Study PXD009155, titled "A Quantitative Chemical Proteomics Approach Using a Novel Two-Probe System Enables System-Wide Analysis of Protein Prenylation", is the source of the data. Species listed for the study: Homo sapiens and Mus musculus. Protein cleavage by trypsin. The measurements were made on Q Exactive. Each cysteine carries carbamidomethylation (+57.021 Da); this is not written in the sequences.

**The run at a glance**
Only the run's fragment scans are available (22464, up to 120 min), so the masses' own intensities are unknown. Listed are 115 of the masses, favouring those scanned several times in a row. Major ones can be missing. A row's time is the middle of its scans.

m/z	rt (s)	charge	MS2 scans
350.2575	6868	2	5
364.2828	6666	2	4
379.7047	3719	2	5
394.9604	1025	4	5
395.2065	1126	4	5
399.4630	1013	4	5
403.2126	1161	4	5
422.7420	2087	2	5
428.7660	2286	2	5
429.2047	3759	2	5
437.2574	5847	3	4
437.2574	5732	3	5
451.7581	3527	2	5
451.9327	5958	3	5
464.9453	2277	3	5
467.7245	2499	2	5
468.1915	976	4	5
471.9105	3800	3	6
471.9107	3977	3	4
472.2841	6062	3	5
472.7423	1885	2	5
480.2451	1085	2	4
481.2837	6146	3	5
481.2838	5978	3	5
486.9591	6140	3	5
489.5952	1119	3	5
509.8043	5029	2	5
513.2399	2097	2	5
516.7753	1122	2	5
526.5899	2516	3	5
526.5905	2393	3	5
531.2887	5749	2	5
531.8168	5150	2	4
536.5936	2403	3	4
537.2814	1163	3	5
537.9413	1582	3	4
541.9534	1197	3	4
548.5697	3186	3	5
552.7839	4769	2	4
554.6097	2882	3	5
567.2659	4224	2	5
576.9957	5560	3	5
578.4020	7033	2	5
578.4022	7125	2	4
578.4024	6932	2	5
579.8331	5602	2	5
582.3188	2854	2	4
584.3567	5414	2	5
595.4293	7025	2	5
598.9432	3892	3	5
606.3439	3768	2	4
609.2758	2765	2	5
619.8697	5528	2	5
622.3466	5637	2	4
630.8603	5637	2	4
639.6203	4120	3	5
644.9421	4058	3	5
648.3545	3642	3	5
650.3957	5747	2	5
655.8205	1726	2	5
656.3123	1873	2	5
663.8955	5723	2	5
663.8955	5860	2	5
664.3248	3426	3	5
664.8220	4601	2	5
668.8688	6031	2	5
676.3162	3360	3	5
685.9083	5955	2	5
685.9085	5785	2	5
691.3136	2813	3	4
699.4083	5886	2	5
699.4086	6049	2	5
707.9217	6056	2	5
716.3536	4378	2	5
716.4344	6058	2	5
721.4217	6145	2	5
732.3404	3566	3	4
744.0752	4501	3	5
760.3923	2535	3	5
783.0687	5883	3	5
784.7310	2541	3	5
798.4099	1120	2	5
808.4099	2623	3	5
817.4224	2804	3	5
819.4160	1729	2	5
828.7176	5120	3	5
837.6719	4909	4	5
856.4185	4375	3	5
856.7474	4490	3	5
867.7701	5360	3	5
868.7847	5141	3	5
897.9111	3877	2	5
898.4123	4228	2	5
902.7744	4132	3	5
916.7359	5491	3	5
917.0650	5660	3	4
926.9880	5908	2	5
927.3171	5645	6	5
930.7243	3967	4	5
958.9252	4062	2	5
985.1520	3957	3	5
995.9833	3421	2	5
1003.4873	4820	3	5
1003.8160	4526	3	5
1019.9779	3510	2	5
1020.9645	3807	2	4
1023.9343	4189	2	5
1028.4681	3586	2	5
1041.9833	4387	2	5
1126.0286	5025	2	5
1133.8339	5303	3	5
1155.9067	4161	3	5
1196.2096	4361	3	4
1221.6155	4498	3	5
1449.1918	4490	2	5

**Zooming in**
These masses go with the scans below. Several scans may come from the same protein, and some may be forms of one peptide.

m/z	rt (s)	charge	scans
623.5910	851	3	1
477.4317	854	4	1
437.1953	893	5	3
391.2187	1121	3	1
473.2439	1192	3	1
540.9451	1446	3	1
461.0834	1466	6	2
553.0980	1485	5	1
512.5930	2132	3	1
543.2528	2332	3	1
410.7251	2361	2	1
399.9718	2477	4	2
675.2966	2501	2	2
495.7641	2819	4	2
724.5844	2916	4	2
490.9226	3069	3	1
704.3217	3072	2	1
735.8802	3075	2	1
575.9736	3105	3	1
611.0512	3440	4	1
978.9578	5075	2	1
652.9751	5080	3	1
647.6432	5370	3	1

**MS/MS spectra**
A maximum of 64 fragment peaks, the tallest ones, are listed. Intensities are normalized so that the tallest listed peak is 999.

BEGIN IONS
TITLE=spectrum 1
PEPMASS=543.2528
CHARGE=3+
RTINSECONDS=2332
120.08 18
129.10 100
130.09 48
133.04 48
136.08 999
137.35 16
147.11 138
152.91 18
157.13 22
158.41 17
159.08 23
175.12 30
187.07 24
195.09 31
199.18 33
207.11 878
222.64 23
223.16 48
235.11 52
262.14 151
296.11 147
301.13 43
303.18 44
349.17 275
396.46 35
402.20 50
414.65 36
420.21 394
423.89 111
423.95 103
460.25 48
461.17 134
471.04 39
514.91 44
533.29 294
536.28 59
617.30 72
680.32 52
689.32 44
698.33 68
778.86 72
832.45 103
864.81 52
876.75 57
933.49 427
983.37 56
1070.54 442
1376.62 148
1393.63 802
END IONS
Sequences that fit:
1. AYCYHGETLLASDK 99%
Fragment matches: 129.10 is y1-18, 130.09 is y1-17, 133.04 is immonium C(cam), 136.08 is immonium Y, 147.11 is y1, 159.08 is int(AS), 187.07 is int(GE), 195.09 is int(HG), 207.11 is a2, 235.11 is b2, 262.14 is y2, 301.13 is int(YH), 349.17 is y3, 402.20 is y4-18, 420.21 is y4, 533.29 is y5, 617.30 is y11^2+, 778.86 is y13^2+, 933.49 is y9, 1070.54 is y10, 1376.62 is y12-17, 1393.63 is y12

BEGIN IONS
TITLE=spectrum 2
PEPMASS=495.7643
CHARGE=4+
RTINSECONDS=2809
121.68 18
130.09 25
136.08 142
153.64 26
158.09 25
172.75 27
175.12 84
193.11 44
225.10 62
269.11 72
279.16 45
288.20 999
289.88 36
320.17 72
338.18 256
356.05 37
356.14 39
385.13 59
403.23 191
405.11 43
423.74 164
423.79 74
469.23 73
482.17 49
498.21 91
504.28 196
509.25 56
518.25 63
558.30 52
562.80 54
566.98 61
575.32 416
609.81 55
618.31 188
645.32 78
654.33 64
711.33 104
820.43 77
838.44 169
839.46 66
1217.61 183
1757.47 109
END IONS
Sequences that fit:
1. ISHMPSRPELSAVATDLR 99%
Fragment matches: 158.09 is y1-17, 175.12 is y1, 225.10 is int(SH), 269.11 is int(HM), 279.16 is y5-18^2+, 288.20 is y2, 320.17 is b3-18, 338.18 is b3, 356.14 is int(SHM), 403.23 is y3, 469.23 is b4, 504.28 is y4, 509.25 is b9-18^2+, 518.25 is b9^2+, 575.32 is y5, 618.31 is b11^2+, 645.32 is b12-17^2+, 1217.61 is b11-18

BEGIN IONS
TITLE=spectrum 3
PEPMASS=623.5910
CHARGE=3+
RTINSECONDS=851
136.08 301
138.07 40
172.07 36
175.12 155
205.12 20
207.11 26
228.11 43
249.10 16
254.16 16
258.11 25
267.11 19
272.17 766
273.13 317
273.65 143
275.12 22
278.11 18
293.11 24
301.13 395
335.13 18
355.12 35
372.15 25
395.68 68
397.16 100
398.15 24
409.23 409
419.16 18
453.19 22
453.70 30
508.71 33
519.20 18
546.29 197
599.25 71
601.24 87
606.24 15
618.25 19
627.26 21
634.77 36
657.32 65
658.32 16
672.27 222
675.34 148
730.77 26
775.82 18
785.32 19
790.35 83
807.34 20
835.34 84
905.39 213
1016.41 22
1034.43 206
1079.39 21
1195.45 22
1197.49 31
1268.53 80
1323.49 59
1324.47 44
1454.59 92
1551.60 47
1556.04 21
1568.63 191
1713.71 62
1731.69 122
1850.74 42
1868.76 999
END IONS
Sequences that fit:
1. HYNGEAYEDDEHHPR 99%
Fragment matches: 136.08 is immonium Y, 172.07 is int(NG), 175.12 is y1, 205.12 is y3^2+, 249.10 is int(EH-18), 254.16 is y2-18, 258.11 is int(GEA), 267.11 is int(EH), 272.17 is y2, 273.13 is a2, 273.65 is y4^2+, 275.12 is int(HH), 278.11 is int(YN), 293.11 is int(YE), 301.13 is b2, 335.13 is int(YNG), 372.15 is int(NGEA), 395.68 is y6^2+, 397.16 is b3-18, 409.23 is y3, 453.19 is y7^2+, 508.71 is y8-18^2+, 519.20 is int(DEHH), 546.29 is y4, 599.25 is y9^2+, 601.24 is b5, 634.77 is y10^2+, 657.32 is y5-18, 658.32 is y5-17, 672.27 is b6, 675.34 is y5, 730.77 is b12^2+, 775.82 is y13-18^2+, 790.35 is y6, 835.34 is b7, 905.39 is y7, 1016.41 is y8-18, 1034.43 is y8, 1197.49 is y9, 1268.53 is y10, 1323.49 is b11, 1454.59 is y12, 1551.60 is y13-17, 1568.63 is y13, 1713.71 is y14-18, 1731.69 is y14, 1868.76 is precursor

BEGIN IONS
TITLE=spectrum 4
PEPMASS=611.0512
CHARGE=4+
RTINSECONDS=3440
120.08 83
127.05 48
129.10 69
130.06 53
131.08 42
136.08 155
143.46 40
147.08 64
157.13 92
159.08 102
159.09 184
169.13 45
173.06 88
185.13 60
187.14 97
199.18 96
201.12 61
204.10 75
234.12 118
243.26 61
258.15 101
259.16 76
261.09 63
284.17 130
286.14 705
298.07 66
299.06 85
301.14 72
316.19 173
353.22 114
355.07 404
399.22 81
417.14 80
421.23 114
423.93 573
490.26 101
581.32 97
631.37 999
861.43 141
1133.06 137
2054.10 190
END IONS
Sequences that fit:
1. GDLLASGSDDQHTIVWDPLHHK 90%
Fragment matches: 129.10 is y1-18, 131.08 is int(AS-28), 157.13 is int(LA-28), 159.08 is int(AS), 159.09 is immonium W, 173.06 is b2, 185.13 is int(LA), 258.15 is a3, 284.17 is y2, 286.14 is b3, 316.19 is y5^2+, 399.22 is b4, 421.23 is y3, 631.37 is y5

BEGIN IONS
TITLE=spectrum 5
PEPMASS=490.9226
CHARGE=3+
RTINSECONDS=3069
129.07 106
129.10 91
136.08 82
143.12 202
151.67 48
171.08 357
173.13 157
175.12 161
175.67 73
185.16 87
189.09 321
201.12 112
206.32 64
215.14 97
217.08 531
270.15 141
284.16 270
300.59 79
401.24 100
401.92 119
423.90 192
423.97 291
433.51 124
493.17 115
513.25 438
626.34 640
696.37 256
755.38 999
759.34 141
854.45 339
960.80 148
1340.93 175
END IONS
Sequences that fit:
1. TDVSTLVELSNHR 99%
Fragment matches: 173.13 is int(LS-28), 175.12 is y1, 189.09 is a2, 201.12 is int(LS), 215.14 is int(TL), 217.08 is b2, 401.24 is int(VSTL), 513.25 is y4, 626.34 is y5, 755.38 is y6, 854.45 is y7

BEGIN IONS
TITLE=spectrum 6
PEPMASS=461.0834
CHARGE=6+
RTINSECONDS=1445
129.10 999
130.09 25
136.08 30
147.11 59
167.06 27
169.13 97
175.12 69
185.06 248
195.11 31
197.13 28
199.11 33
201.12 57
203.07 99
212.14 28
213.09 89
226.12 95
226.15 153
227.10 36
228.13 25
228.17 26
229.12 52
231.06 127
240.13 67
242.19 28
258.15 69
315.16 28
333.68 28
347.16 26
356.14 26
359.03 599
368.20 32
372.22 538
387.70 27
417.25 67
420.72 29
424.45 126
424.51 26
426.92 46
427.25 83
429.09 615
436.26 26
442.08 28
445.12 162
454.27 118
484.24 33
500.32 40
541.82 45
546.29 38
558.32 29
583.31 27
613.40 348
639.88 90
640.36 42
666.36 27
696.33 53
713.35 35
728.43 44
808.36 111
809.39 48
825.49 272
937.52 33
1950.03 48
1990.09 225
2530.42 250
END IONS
Sequences that fit:
1. DDSTKPKPEEEVKPVKEPDIKPQK 90%
Fragment matches: 129.10 is y1-18, 130.09 is y1-17, 147.11 is y1, 203.07 is a2, 231.06 is b2, 258.15 is y2-17, 356.14 is int(PEE), 372.22 is y3, 426.92 is y11^3+, 454.27 is int(EVKP), 484.24 is int(KPEE), 500.32 is y4, 541.82 is y9^2+, 613.40 is y5, 639.88 is y11^2+, 728.43 is y6, 825.49 is y7, 1990.09 is y17

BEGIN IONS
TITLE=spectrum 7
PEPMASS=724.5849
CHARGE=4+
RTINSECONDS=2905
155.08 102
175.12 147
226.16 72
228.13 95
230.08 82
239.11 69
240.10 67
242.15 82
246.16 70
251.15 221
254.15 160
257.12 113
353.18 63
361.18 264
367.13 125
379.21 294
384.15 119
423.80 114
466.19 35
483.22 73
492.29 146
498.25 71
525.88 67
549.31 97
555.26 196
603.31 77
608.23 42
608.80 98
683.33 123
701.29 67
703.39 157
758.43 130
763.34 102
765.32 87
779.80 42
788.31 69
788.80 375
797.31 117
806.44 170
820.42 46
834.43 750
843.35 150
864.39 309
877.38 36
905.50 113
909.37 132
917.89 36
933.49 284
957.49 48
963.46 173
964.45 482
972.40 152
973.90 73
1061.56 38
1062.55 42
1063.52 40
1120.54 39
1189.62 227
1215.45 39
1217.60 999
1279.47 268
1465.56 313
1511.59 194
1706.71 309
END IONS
Sequences that fit:
1. IHQIGPGMVQQIQSVCM[+15.9949]ECQGHGER 99%
Fragment matches: 155.08 is int(GP), 175.12 is y1, 228.13 is int(VQ), 242.15 is int(QI), 251.15 is b2, 257.12 is int(QQ), 361.18 is y3, 379.21 is b3, 492.29 is b4, 498.25 is y4, 549.31 is b5, 555.26 is y5, 683.33 is y6, 703.39 is b7, 765.32 is y13-64^2+, 788.31 is y13-18^2+, 788.80 is y13-17^2+, 797.31 is y13^2+, 806.44 is a8, 834.43 is b8, 843.35 is y7, 905.50 is a9, 909.37 is y15-17^2+, 917.89 is y15^2+, 933.49 is b9, 972.40 is y8, 1061.56 is b10, 1062.55 is b10 isotope, 1189.62 is b11, 1279.47 is y10, 1465.56 is y12, 1706.71 is y14

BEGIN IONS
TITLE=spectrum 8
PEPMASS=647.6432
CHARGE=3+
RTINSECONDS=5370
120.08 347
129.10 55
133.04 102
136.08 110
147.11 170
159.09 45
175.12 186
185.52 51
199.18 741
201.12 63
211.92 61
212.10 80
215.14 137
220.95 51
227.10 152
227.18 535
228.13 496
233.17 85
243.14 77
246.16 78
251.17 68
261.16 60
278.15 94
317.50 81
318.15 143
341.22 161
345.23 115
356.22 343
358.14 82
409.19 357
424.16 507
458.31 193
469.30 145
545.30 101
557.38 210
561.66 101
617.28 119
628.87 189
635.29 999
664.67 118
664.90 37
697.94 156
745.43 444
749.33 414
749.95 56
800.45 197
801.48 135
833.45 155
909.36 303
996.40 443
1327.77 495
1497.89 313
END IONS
Sequences that fit:
1. LLELFTDLSCNPEMMK 99%
Fragment matches: 120.08 is immonium F, 129.10 is y1-18, 133.04 is immonium C(cam), 147.11 is y1, 199.18 is a2, 201.12 is int(LS), 212.10 is int(NP), 215.14 is int(LE-28), 227.10 is int(PE), 227.18 is b2, 233.17 is int(LF-28), 243.14 is int(LE), 261.16 is int(LF), 278.15 is y2, 318.15 is y5^2+, 356.22 is b3, 358.14 is int(PEM), 409.19 is y3, 469.30 is b4, 617.28 is y5-18, 635.29 is y5, 749.33 is y6, 909.36 is y7, 996.40 is y8

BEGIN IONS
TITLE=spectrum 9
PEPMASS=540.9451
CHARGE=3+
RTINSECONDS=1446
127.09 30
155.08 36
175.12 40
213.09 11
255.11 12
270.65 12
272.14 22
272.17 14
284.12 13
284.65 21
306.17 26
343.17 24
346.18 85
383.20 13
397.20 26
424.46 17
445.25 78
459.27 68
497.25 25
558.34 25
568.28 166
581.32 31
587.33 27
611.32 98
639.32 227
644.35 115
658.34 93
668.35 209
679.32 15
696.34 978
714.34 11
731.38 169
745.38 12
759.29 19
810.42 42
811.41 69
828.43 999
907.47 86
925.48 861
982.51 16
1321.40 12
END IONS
Sequences that fit:
1. DRAPGAAGPPSGQIGNR 99%
Fragment matches: 127.09 is int(PG-28), 155.08 is int(PG), 175.12 is y1, 255.11 is b2-17, 272.14 is b2, 284.65 is b6^2+, 343.17 is b3, 346.18 is y3, 397.20 is b9^2+, 459.27 is y4, 497.25 is b5, 568.28 is b6, 587.33 is y5, 611.32 is a7, 639.32 is b7, 644.35 is y6, 668.35 is a8, 679.32 is b8-17, 696.34 is b8, 731.38 is y7, 810.42 is y8-18, 811.41 is y8-17, 828.43 is y8, 907.47 is y9-18, 925.48 is y9, 982.51 is y10

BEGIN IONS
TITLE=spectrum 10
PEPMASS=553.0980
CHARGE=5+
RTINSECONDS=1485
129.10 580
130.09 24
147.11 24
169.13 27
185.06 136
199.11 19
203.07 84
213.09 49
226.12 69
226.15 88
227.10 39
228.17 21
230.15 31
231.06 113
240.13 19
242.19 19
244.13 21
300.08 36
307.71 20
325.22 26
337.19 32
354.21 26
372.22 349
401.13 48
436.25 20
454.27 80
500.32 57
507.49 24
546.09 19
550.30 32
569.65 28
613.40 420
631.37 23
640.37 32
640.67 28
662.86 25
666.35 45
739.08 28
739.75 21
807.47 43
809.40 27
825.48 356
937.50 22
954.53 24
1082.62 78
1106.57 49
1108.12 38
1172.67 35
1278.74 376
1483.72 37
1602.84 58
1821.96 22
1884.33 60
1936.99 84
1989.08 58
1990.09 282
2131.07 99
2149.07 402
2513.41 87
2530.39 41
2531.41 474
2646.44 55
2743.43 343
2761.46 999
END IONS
The same neutral mass as scan 6, in a different charge state. Recurring here: that scan's b2, y1, y3, y4, y5, y7 and y17.
Sequences that fit:
1. DDSTKPKPEEEVKPVKEPDIKPQK 99%
Fragment matches: 129.10 is y1-18, 130.09 is y1-17, 147.11 is y1, 199.11 is int(PE-28), 203.07 is a2, 213.09 is int(PD), 226.12 is int(PQ), 226.15 is int(KP), 227.10 is int(PE), 228.17 is int(VK), 230.15 is int(TK), 231.06 is b2, 242.19 is int(IK), 300.08 is b3-18, 325.22 is int(VKP), 354.21 is y3-18, 372.22 is y3, 401.13 is b4-18, 454.27 is int(EVKP), 500.32 is y4, 613.40 is y5, 666.35 is int(PVKEPD), 739.08 is y19^3+, 807.47 is y7-18, 825.48 is y7, 937.50 is y8-17, 954.53 is y8, 1082.62 is y9, 1108.12 is y19^2+, 1278.74 is y11, 1483.72 is b13, 1936.99 is b17, 1990.09 is y17, 2131.07 is b19-18, 2149.07 is b19, 2513.41 is y22-18, 2531.41 is y22, 2646.44 is y23, 2761.46 is precursor

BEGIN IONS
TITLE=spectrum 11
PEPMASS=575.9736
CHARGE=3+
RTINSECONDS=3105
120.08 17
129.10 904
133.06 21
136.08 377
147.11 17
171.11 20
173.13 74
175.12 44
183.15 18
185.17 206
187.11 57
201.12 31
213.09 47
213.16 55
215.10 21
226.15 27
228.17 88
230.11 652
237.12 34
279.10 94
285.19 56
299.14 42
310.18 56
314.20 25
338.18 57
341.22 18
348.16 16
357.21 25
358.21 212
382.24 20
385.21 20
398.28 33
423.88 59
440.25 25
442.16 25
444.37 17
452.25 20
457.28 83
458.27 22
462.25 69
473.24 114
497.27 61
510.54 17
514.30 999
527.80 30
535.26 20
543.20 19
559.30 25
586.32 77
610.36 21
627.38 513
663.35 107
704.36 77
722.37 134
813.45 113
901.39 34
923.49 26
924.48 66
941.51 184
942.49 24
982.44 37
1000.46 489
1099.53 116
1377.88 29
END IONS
Sequences that fit:
1. VKETTYYDVLGVKPN 98%
Fragment matches: 133.06 is y1, 136.08 is immonium Y, 171.11 is int(LG), 185.17 is int(VL-28), 187.11 is int(DV-28), 213.09 is y2-17, 213.16 is int(VL), 215.10 is int(DV), 226.15 is int(KP), 228.17 is b2, 230.11 is y2, 279.10 is int(YD), 285.19 is int(GVK), 314.20 is y6^2+, 357.21 is b3, 358.21 is y3, 382.24 is int(GVKP), 385.21 is int(DVLG), 398.28 is int(LGVK), 440.25 is b4-18, 442.16 is int(YYD), 457.28 is y4, 497.27 is y5-17, 514.30 is y5, 559.30 is b5, 610.36 is y6-17, 627.38 is y6, 704.36 is b6-18, 722.37 is b6, 1000.46 is b8, 1099.53 is b9

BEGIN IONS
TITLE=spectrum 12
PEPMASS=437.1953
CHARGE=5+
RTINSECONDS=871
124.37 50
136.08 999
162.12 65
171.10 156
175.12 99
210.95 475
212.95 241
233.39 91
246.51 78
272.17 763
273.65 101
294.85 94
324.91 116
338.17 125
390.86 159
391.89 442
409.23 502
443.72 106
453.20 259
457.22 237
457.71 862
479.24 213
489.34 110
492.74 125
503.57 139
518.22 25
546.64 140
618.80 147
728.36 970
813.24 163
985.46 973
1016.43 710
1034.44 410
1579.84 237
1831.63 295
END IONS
Relative to scan 3, the neutral mass is about 313.19 Da heavier. The peaks in common include that scan's y1, y2, y3, y4^2+, y7^2+ and y8. Shifted by that mass: that scan's b6 to 985.46 (b8 here).
Sequences that fit:
1. RRHYN[+0.9840]GEAYEDDEHHPR 95%
Fragment matches: 136.08 is immonium Y, 175.12 is y1, 272.17 is y2, 273.65 is y4^2+, 338.17 is y5^2+, 409.23 is y3, 453.20 is y7^2+, 457.71 is b7^2+, 728.36 is b5, 985.46 is b8, 1016.43 is y8-18, 1034.44 is y8

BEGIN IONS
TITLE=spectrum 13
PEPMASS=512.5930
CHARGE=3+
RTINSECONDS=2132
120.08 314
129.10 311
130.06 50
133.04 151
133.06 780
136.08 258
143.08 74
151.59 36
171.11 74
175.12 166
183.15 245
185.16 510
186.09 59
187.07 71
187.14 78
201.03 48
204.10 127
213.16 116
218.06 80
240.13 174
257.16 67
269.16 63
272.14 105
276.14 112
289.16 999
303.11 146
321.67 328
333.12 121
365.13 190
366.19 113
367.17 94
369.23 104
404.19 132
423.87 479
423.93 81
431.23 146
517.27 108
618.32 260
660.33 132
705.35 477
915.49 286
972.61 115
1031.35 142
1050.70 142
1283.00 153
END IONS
Sequences that fit:
1. CGFQKPISTLDNR 99%
Fragment matches: 120.08 is immonium F, 133.04 is a1, 175.12 is y1, 218.06 is b2, 272.14 is y2-17, 289.16 is y2, 365.13 is b3, 404.19 is y3, 517.27 is y4, 618.32 is y5, 705.35 is y6, 915.49 is y8

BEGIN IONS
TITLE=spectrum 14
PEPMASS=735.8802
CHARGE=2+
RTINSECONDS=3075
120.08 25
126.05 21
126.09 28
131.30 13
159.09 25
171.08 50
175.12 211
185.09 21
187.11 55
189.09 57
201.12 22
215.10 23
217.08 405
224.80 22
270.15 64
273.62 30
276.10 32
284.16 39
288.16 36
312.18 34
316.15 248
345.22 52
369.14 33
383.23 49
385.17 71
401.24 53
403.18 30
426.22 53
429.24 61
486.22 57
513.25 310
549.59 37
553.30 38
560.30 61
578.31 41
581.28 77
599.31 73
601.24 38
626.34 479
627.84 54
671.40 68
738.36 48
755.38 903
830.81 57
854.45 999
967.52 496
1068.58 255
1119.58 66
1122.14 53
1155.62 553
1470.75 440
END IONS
Same neutral mass as scan 5, at another charge and at about the same time. The peaks in common include that scan's b2, y1, y4, y5, y6 and y7.
Sequences that fit:
1. TDVSTLVELSNHR 99%
Fragment matches: 175.12 is y1, 187.11 is int(VS), 189.09 is a2, 201.12 is int(LS), 215.10 is int(DV), 217.08 is b2, 288.16 is a3, 312.18 is y2, 316.15 is b3, 385.17 is b4-18, 401.24 is int(VSTL), 403.18 is b4, 426.22 is y3, 429.24 is int(VELS), 486.22 is b5-18, 513.25 is y4, 578.31 is y10^2+, 599.31 is b6-18, 626.34 is y5, 627.84 is y11^2+, 738.36 is y6-17, 755.38 is y6, 854.45 is y7, 967.52 is y8, 1068.58 is y9, 1155.62 is y10, 1470.75 is precursor

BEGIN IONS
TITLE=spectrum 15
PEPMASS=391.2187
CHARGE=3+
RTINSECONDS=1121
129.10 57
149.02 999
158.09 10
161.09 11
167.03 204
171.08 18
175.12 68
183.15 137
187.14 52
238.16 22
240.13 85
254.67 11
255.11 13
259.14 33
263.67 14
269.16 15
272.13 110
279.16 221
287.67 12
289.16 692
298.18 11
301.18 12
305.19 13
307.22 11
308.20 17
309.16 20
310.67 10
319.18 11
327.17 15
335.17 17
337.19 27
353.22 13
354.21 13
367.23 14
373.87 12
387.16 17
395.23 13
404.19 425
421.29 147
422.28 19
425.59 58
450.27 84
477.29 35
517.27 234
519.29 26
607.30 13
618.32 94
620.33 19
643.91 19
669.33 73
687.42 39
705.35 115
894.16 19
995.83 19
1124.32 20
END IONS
Compared with scan 13, the neutral mass is about 364.12 Da lighter. The peaks in common include scan 13's y1, y2, y3, y4, y5 and y6.
Sequences that fit:
1. QKPISTLDNR 99%
Fragment matches: 158.09 is y1-17, 175.12 is y1, 240.13 is b2-17, 259.14 is y4^2+, 269.16 is b5-17^2+, 272.13 is y2-17, 289.16 is y2, 298.18 is int(PIS), 337.19 is b3-17, 354.21 is b3, 387.16 is y3-17, 404.19 is y3, 450.27 is b4-17, 517.27 is y4, 618.32 is y5, 705.35 is y6

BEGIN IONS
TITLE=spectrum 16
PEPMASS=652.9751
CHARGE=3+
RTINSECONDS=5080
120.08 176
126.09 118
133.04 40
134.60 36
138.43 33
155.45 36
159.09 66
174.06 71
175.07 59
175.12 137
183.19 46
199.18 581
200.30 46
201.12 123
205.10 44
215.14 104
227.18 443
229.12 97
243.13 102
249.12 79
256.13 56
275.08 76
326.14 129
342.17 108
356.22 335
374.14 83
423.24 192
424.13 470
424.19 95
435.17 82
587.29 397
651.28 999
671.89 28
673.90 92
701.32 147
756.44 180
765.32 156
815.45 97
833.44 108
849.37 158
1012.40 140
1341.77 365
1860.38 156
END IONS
Compared with scan 8, the neutral mass is about 16.00 Da heavier. Shared peaks include scan 8's b2 and b3. Shifted by that mass, divided by the ion's charge: that scan's y5 to 651.28, y5^2+ to 326.14, y6 to 765.32, y8 to 1012.40.
Sequences that fit:
1. LLELFTDLSCNPEM[+15.9949]MK 55%
2. LLELFTDLSCNPEMM[+15.9949]K 30%
Positional isomers that this scan does not fully resolve.
Fragment matches for the leading candidate: 120.08 is immonium F, 133.04 is immonium C(cam), 199.18 is a2, 201.12 is int(LS), 215.14 is int(LE-28), 227.18 is b2, 229.12 is int(DL), 243.13 is int(LE), 249.12 is int(FT), 275.08 is int(CN), 326.14 is y5^2+, 356.22 is b3, 374.14 is int(PEM[+15.9949]), 587.29 is y5-64, 651.28 is y5, 765.32 is y6, 1012.40 is y8

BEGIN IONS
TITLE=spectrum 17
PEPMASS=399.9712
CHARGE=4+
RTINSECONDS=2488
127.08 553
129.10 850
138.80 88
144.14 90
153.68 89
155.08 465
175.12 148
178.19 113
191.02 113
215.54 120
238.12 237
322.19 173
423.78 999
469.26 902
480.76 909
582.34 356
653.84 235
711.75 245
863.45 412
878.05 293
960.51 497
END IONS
Sequences that fit:
1. GPGPTVKPSGHLFFR 99%
Fragment matches: 155.08 is b2, 175.12 is y1, 322.19 is y2, 469.26 is y3, 480.76 is y8^2+, 582.34 is y4, 863.45 is y7, 960.51 is y8

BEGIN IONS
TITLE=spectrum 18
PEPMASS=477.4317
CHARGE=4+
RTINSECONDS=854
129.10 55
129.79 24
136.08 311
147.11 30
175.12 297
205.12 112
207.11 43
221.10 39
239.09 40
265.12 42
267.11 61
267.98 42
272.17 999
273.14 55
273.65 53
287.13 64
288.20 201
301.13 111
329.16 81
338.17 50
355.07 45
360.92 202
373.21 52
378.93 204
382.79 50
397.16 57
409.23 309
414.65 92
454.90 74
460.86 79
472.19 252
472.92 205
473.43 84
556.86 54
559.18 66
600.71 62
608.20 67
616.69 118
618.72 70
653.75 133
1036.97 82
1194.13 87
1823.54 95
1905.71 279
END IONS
Against scan 3, this peptide measures about 37.95 Da heavier. The peaks in common include that scan's b2, y1, y2, y3, y3^2+ and y4^2+. Shifted by that mass, divided by the ion's charge: that scan's y6^2+ to 414.65, y10^2+ to 653.75.
Sequences that fit:
1. HYNGEAYEDDEHHPR, carrying a calcium ion in place of two protons (+37.947 Da) at an undetermined site 90%
Fragment matches: 136.08 is immonium Y, 175.12 is y1, 205.12 is y3^2+, 267.11 is int(EH), 272.17 is y2, 273.14 is a2, 273.65 is y4^2+, 301.13 is b2, 329.16 is y5-18^2+, 338.17 is y5^2+, 397.16 is b3-18, 409.23 is y3, 414.65 is y6^2+, 472.19 is b4, 616.69 is b10^2+, 653.75 is y10^2+

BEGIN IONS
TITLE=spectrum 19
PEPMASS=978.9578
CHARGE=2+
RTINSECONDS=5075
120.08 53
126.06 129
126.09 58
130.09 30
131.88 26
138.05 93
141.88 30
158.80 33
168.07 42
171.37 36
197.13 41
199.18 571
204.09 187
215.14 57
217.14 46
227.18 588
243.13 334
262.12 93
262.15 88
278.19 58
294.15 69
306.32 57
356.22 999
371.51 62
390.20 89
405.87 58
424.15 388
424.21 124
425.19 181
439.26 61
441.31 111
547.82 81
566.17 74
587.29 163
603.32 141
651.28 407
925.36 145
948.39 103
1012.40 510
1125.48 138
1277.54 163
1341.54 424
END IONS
Relative to scan 8, this peptide measures about 15.99 Da heavier. Recurring here: scan 8's b2 and b3. Shifted by that mass: scan 8's y2 to 294.15, y3 to 425.19, y5 to 651.28, y7 to 925.36, y8 to 1012.40.
Sequences that fit:
1. LLELFTDLSCNPEMM[+15.9949]K 95%
Fragment matches: 120.08 is immonium F, 130.09 is y1-17, 199.18 is a2, 215.14 is int(LE-28), 227.18 is b2, 243.13 is int(LE), 294.15 is y2, 356.22 is b3, 390.20 is int(ELF), 425.19 is y3, 651.28 is y5, 925.36 is y7, 948.39 is y8-64, 1012.40 is y8, 1125.48 is y9, 1277.54 is y11-64, 1341.54 is y11

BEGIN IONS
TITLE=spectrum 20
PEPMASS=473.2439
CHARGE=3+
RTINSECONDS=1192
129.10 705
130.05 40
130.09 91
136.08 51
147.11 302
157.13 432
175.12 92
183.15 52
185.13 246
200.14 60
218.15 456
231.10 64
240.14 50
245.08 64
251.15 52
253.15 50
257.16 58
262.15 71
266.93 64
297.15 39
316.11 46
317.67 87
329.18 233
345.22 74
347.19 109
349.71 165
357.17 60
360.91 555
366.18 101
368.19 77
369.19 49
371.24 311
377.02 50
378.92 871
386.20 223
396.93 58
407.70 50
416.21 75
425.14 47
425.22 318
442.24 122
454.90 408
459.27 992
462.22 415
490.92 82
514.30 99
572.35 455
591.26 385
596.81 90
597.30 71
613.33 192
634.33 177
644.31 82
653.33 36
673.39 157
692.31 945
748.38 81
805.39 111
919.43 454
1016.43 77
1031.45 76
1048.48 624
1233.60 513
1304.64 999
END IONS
Sequences that fit:
1. LAGKENITEDEAK 99%
Fragment matches: 130.09 is y1-17, 147.11 is y1, 157.13 is a2, 185.13 is b2, 200.14 is y2-18, 218.15 is y2, 231.10 is int(TE), 245.08 is int(ED), 257.16 is int(AGK), 316.11 is int(DEA), 329.18 is y3-18, 347.19 is y3, 357.17 is int(ENI), 386.20 is int(AGKE), 462.22 is y4, 591.26 is y5, 613.33 is b6, 644.31 is y12-17^2+, 692.31 is y6, 805.39 is y7, 919.43 is y8, 1031.45 is y9-17, 1048.48 is y9, 1233.60 is y11, 1304.64 is y12

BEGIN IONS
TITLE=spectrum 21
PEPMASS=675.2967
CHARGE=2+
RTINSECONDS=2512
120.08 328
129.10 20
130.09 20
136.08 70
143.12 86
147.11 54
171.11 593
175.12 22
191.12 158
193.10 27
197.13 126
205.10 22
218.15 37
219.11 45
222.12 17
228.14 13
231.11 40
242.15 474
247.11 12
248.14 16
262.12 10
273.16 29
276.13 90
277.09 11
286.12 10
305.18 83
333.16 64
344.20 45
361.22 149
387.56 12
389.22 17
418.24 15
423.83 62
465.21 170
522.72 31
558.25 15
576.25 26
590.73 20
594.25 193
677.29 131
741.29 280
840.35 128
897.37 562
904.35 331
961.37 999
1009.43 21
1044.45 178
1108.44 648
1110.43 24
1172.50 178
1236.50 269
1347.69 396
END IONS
Sequences that fit:
1. IGAFGYM[+15.9949]ECSAK 99%
Fragment matches: 129.10 is y1-18, 130.09 is y1-17, 136.08 is immonium Y, 143.12 is a2, 147.11 is y1, 171.11 is b2, 191.12 is int(AF-28), 205.10 is int(FG), 218.15 is y2, 219.11 is int(AF), 242.15 is b3, 276.13 is int(GAF), 277.09 is int(M[+15.9949]E), 305.18 is y3, 333.16 is int(GAFG), 361.22 is a4, 389.22 is b4, 465.21 is y4, 576.25 is y5-18, 594.25 is y5, 677.29 is y6-64, 741.29 is y6, 897.37 is y8-64, 904.35 is y7, 961.37 is y8, 1044.45 is y9-64, 1108.44 is y9, 1172.50 is y11-64, 1236.50 is y11

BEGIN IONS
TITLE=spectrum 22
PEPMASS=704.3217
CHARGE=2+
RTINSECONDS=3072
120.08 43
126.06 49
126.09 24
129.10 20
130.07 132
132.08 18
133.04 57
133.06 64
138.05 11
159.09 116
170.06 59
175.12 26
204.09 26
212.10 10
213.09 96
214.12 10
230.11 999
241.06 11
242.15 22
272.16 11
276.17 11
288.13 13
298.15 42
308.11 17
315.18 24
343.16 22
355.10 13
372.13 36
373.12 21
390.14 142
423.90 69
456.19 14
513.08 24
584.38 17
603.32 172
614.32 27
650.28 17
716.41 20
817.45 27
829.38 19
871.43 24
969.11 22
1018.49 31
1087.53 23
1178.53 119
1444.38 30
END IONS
Sequences that fit:
1. WKGEIQEFCPN 99%
Fragment matches: 120.08 is immonium F, 133.04 is immonium C(cam), 133.06 is y1, 159.09 is immonium W, 212.10 is y2-18, 213.09 is y2-17, 230.11 is y2, 242.15 is int(IQ), 298.15 is b2-17, 308.11 is int(FC), 315.18 is b2, 372.13 is y3-18, 373.12 is y3-17, 390.14 is y3, 614.32 is b5, 871.43 is b7, 1018.49 is b8, 1178.53 is b9

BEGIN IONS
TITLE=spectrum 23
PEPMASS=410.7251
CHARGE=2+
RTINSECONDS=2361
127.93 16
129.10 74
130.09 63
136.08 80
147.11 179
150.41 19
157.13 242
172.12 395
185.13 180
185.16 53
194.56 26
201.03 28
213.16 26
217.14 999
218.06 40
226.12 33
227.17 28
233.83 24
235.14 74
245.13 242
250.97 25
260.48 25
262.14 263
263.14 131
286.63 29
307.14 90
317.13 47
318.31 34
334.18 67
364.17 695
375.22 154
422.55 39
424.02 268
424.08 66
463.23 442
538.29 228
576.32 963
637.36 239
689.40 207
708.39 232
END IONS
Sequences that fit:
1. MLLVGCK 99%
Fragment matches: 129.10 is y1-18, 130.09 is y1-17, 147.11 is y1, 185.16 is int(LV-28), 213.16 is int(LV), 217.14 is a2, 218.06 is int(GC), 227.17 is int(LL), 245.13 is b2, 307.14 is y2, 317.13 is int(VGC), 364.17 is y3, 463.23 is y4, 576.32 is y5, 689.40 is y6

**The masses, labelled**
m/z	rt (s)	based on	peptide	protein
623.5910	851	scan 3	HYNGEAYEDDEHHPR	DNAJA1
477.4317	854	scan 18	HYNGEAYEDDEHHPR, carrying a calcium ion in place of two protons (+37.947 Da) at an undetermined site	DNAJA1
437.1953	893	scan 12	RRHYN[+0.9840]GEAYEDDEHHPR	DNAJA1
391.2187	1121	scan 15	QKPISTLDNR	DNAJA1
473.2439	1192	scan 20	LAGKENITEDEAK	BROX
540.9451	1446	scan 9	DRAPGAAGPPSGQIGNR	FAM219B
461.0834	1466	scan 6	DDSTKPKPEEEVKPVKEPDIKPQK	BROX
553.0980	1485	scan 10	DDSTKPKPEEEVKPVKEPDIKPQK	BROX
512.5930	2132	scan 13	CGFQKPISTLDNR	DNAJA1
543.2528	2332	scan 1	AYCYHGETLLASDK	BROX
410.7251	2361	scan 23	MLLVGCK	RND3
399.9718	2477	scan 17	GPGPTVKPSGHLFFR	BROX
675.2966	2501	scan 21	IGAFGYM[+15.9949]ECSAK	RHOA
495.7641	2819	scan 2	ISHMPSRPELSAVATDLR	RND3
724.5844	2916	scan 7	IHQIGPGMVQQIQSVCM[+15.9949]ECQGHGER	DNAJA1
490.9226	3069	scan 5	TDVSTLVELSNHR	RND3
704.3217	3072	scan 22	WKGEIQEFCPN	RND3
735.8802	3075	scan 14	TDVSTLVELSNHR	RND3
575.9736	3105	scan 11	VKETTYYDVLGVKPN	DNAJA1
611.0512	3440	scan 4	GDLLASGSDDQHTIVWDPLHHK	WDTC1
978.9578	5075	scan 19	LLELFTDLSCNPEMM[+15.9949]K	BROX
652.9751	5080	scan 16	LLELFTDLSCNPEM[+15.9949]MK (site uncertain)	BROX
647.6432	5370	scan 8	LLELFTDLSCNPEMMK	BROX

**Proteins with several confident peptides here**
- Scans 1, 6, 8, 10, 16, 17, 19 and 20: 5 peptides of BRO1 domain-containing protein BROX (BROX, Q5VW32). These scans cover residues 43-58, 129-141, 253-266, 296-310 and 381-404 of its 411 residues.
- Scans 2, 5, 14, 22 and 23: 4 peptides of Rho-related GTP-binding protein RhoE (RND3, P61587). These scans cover residues 117-127, 130-136, 141-153 and 217-234 of its 244 residues.
- Scans 3, 7, 11, 12, 13, 15 and 18: 6 peptides of DnaJ homolog subfamily A member 1 (DNAJA1, P31689). These scans cover residues 2-16, 162-186, 271-283 and 373-389 of its 397 residues.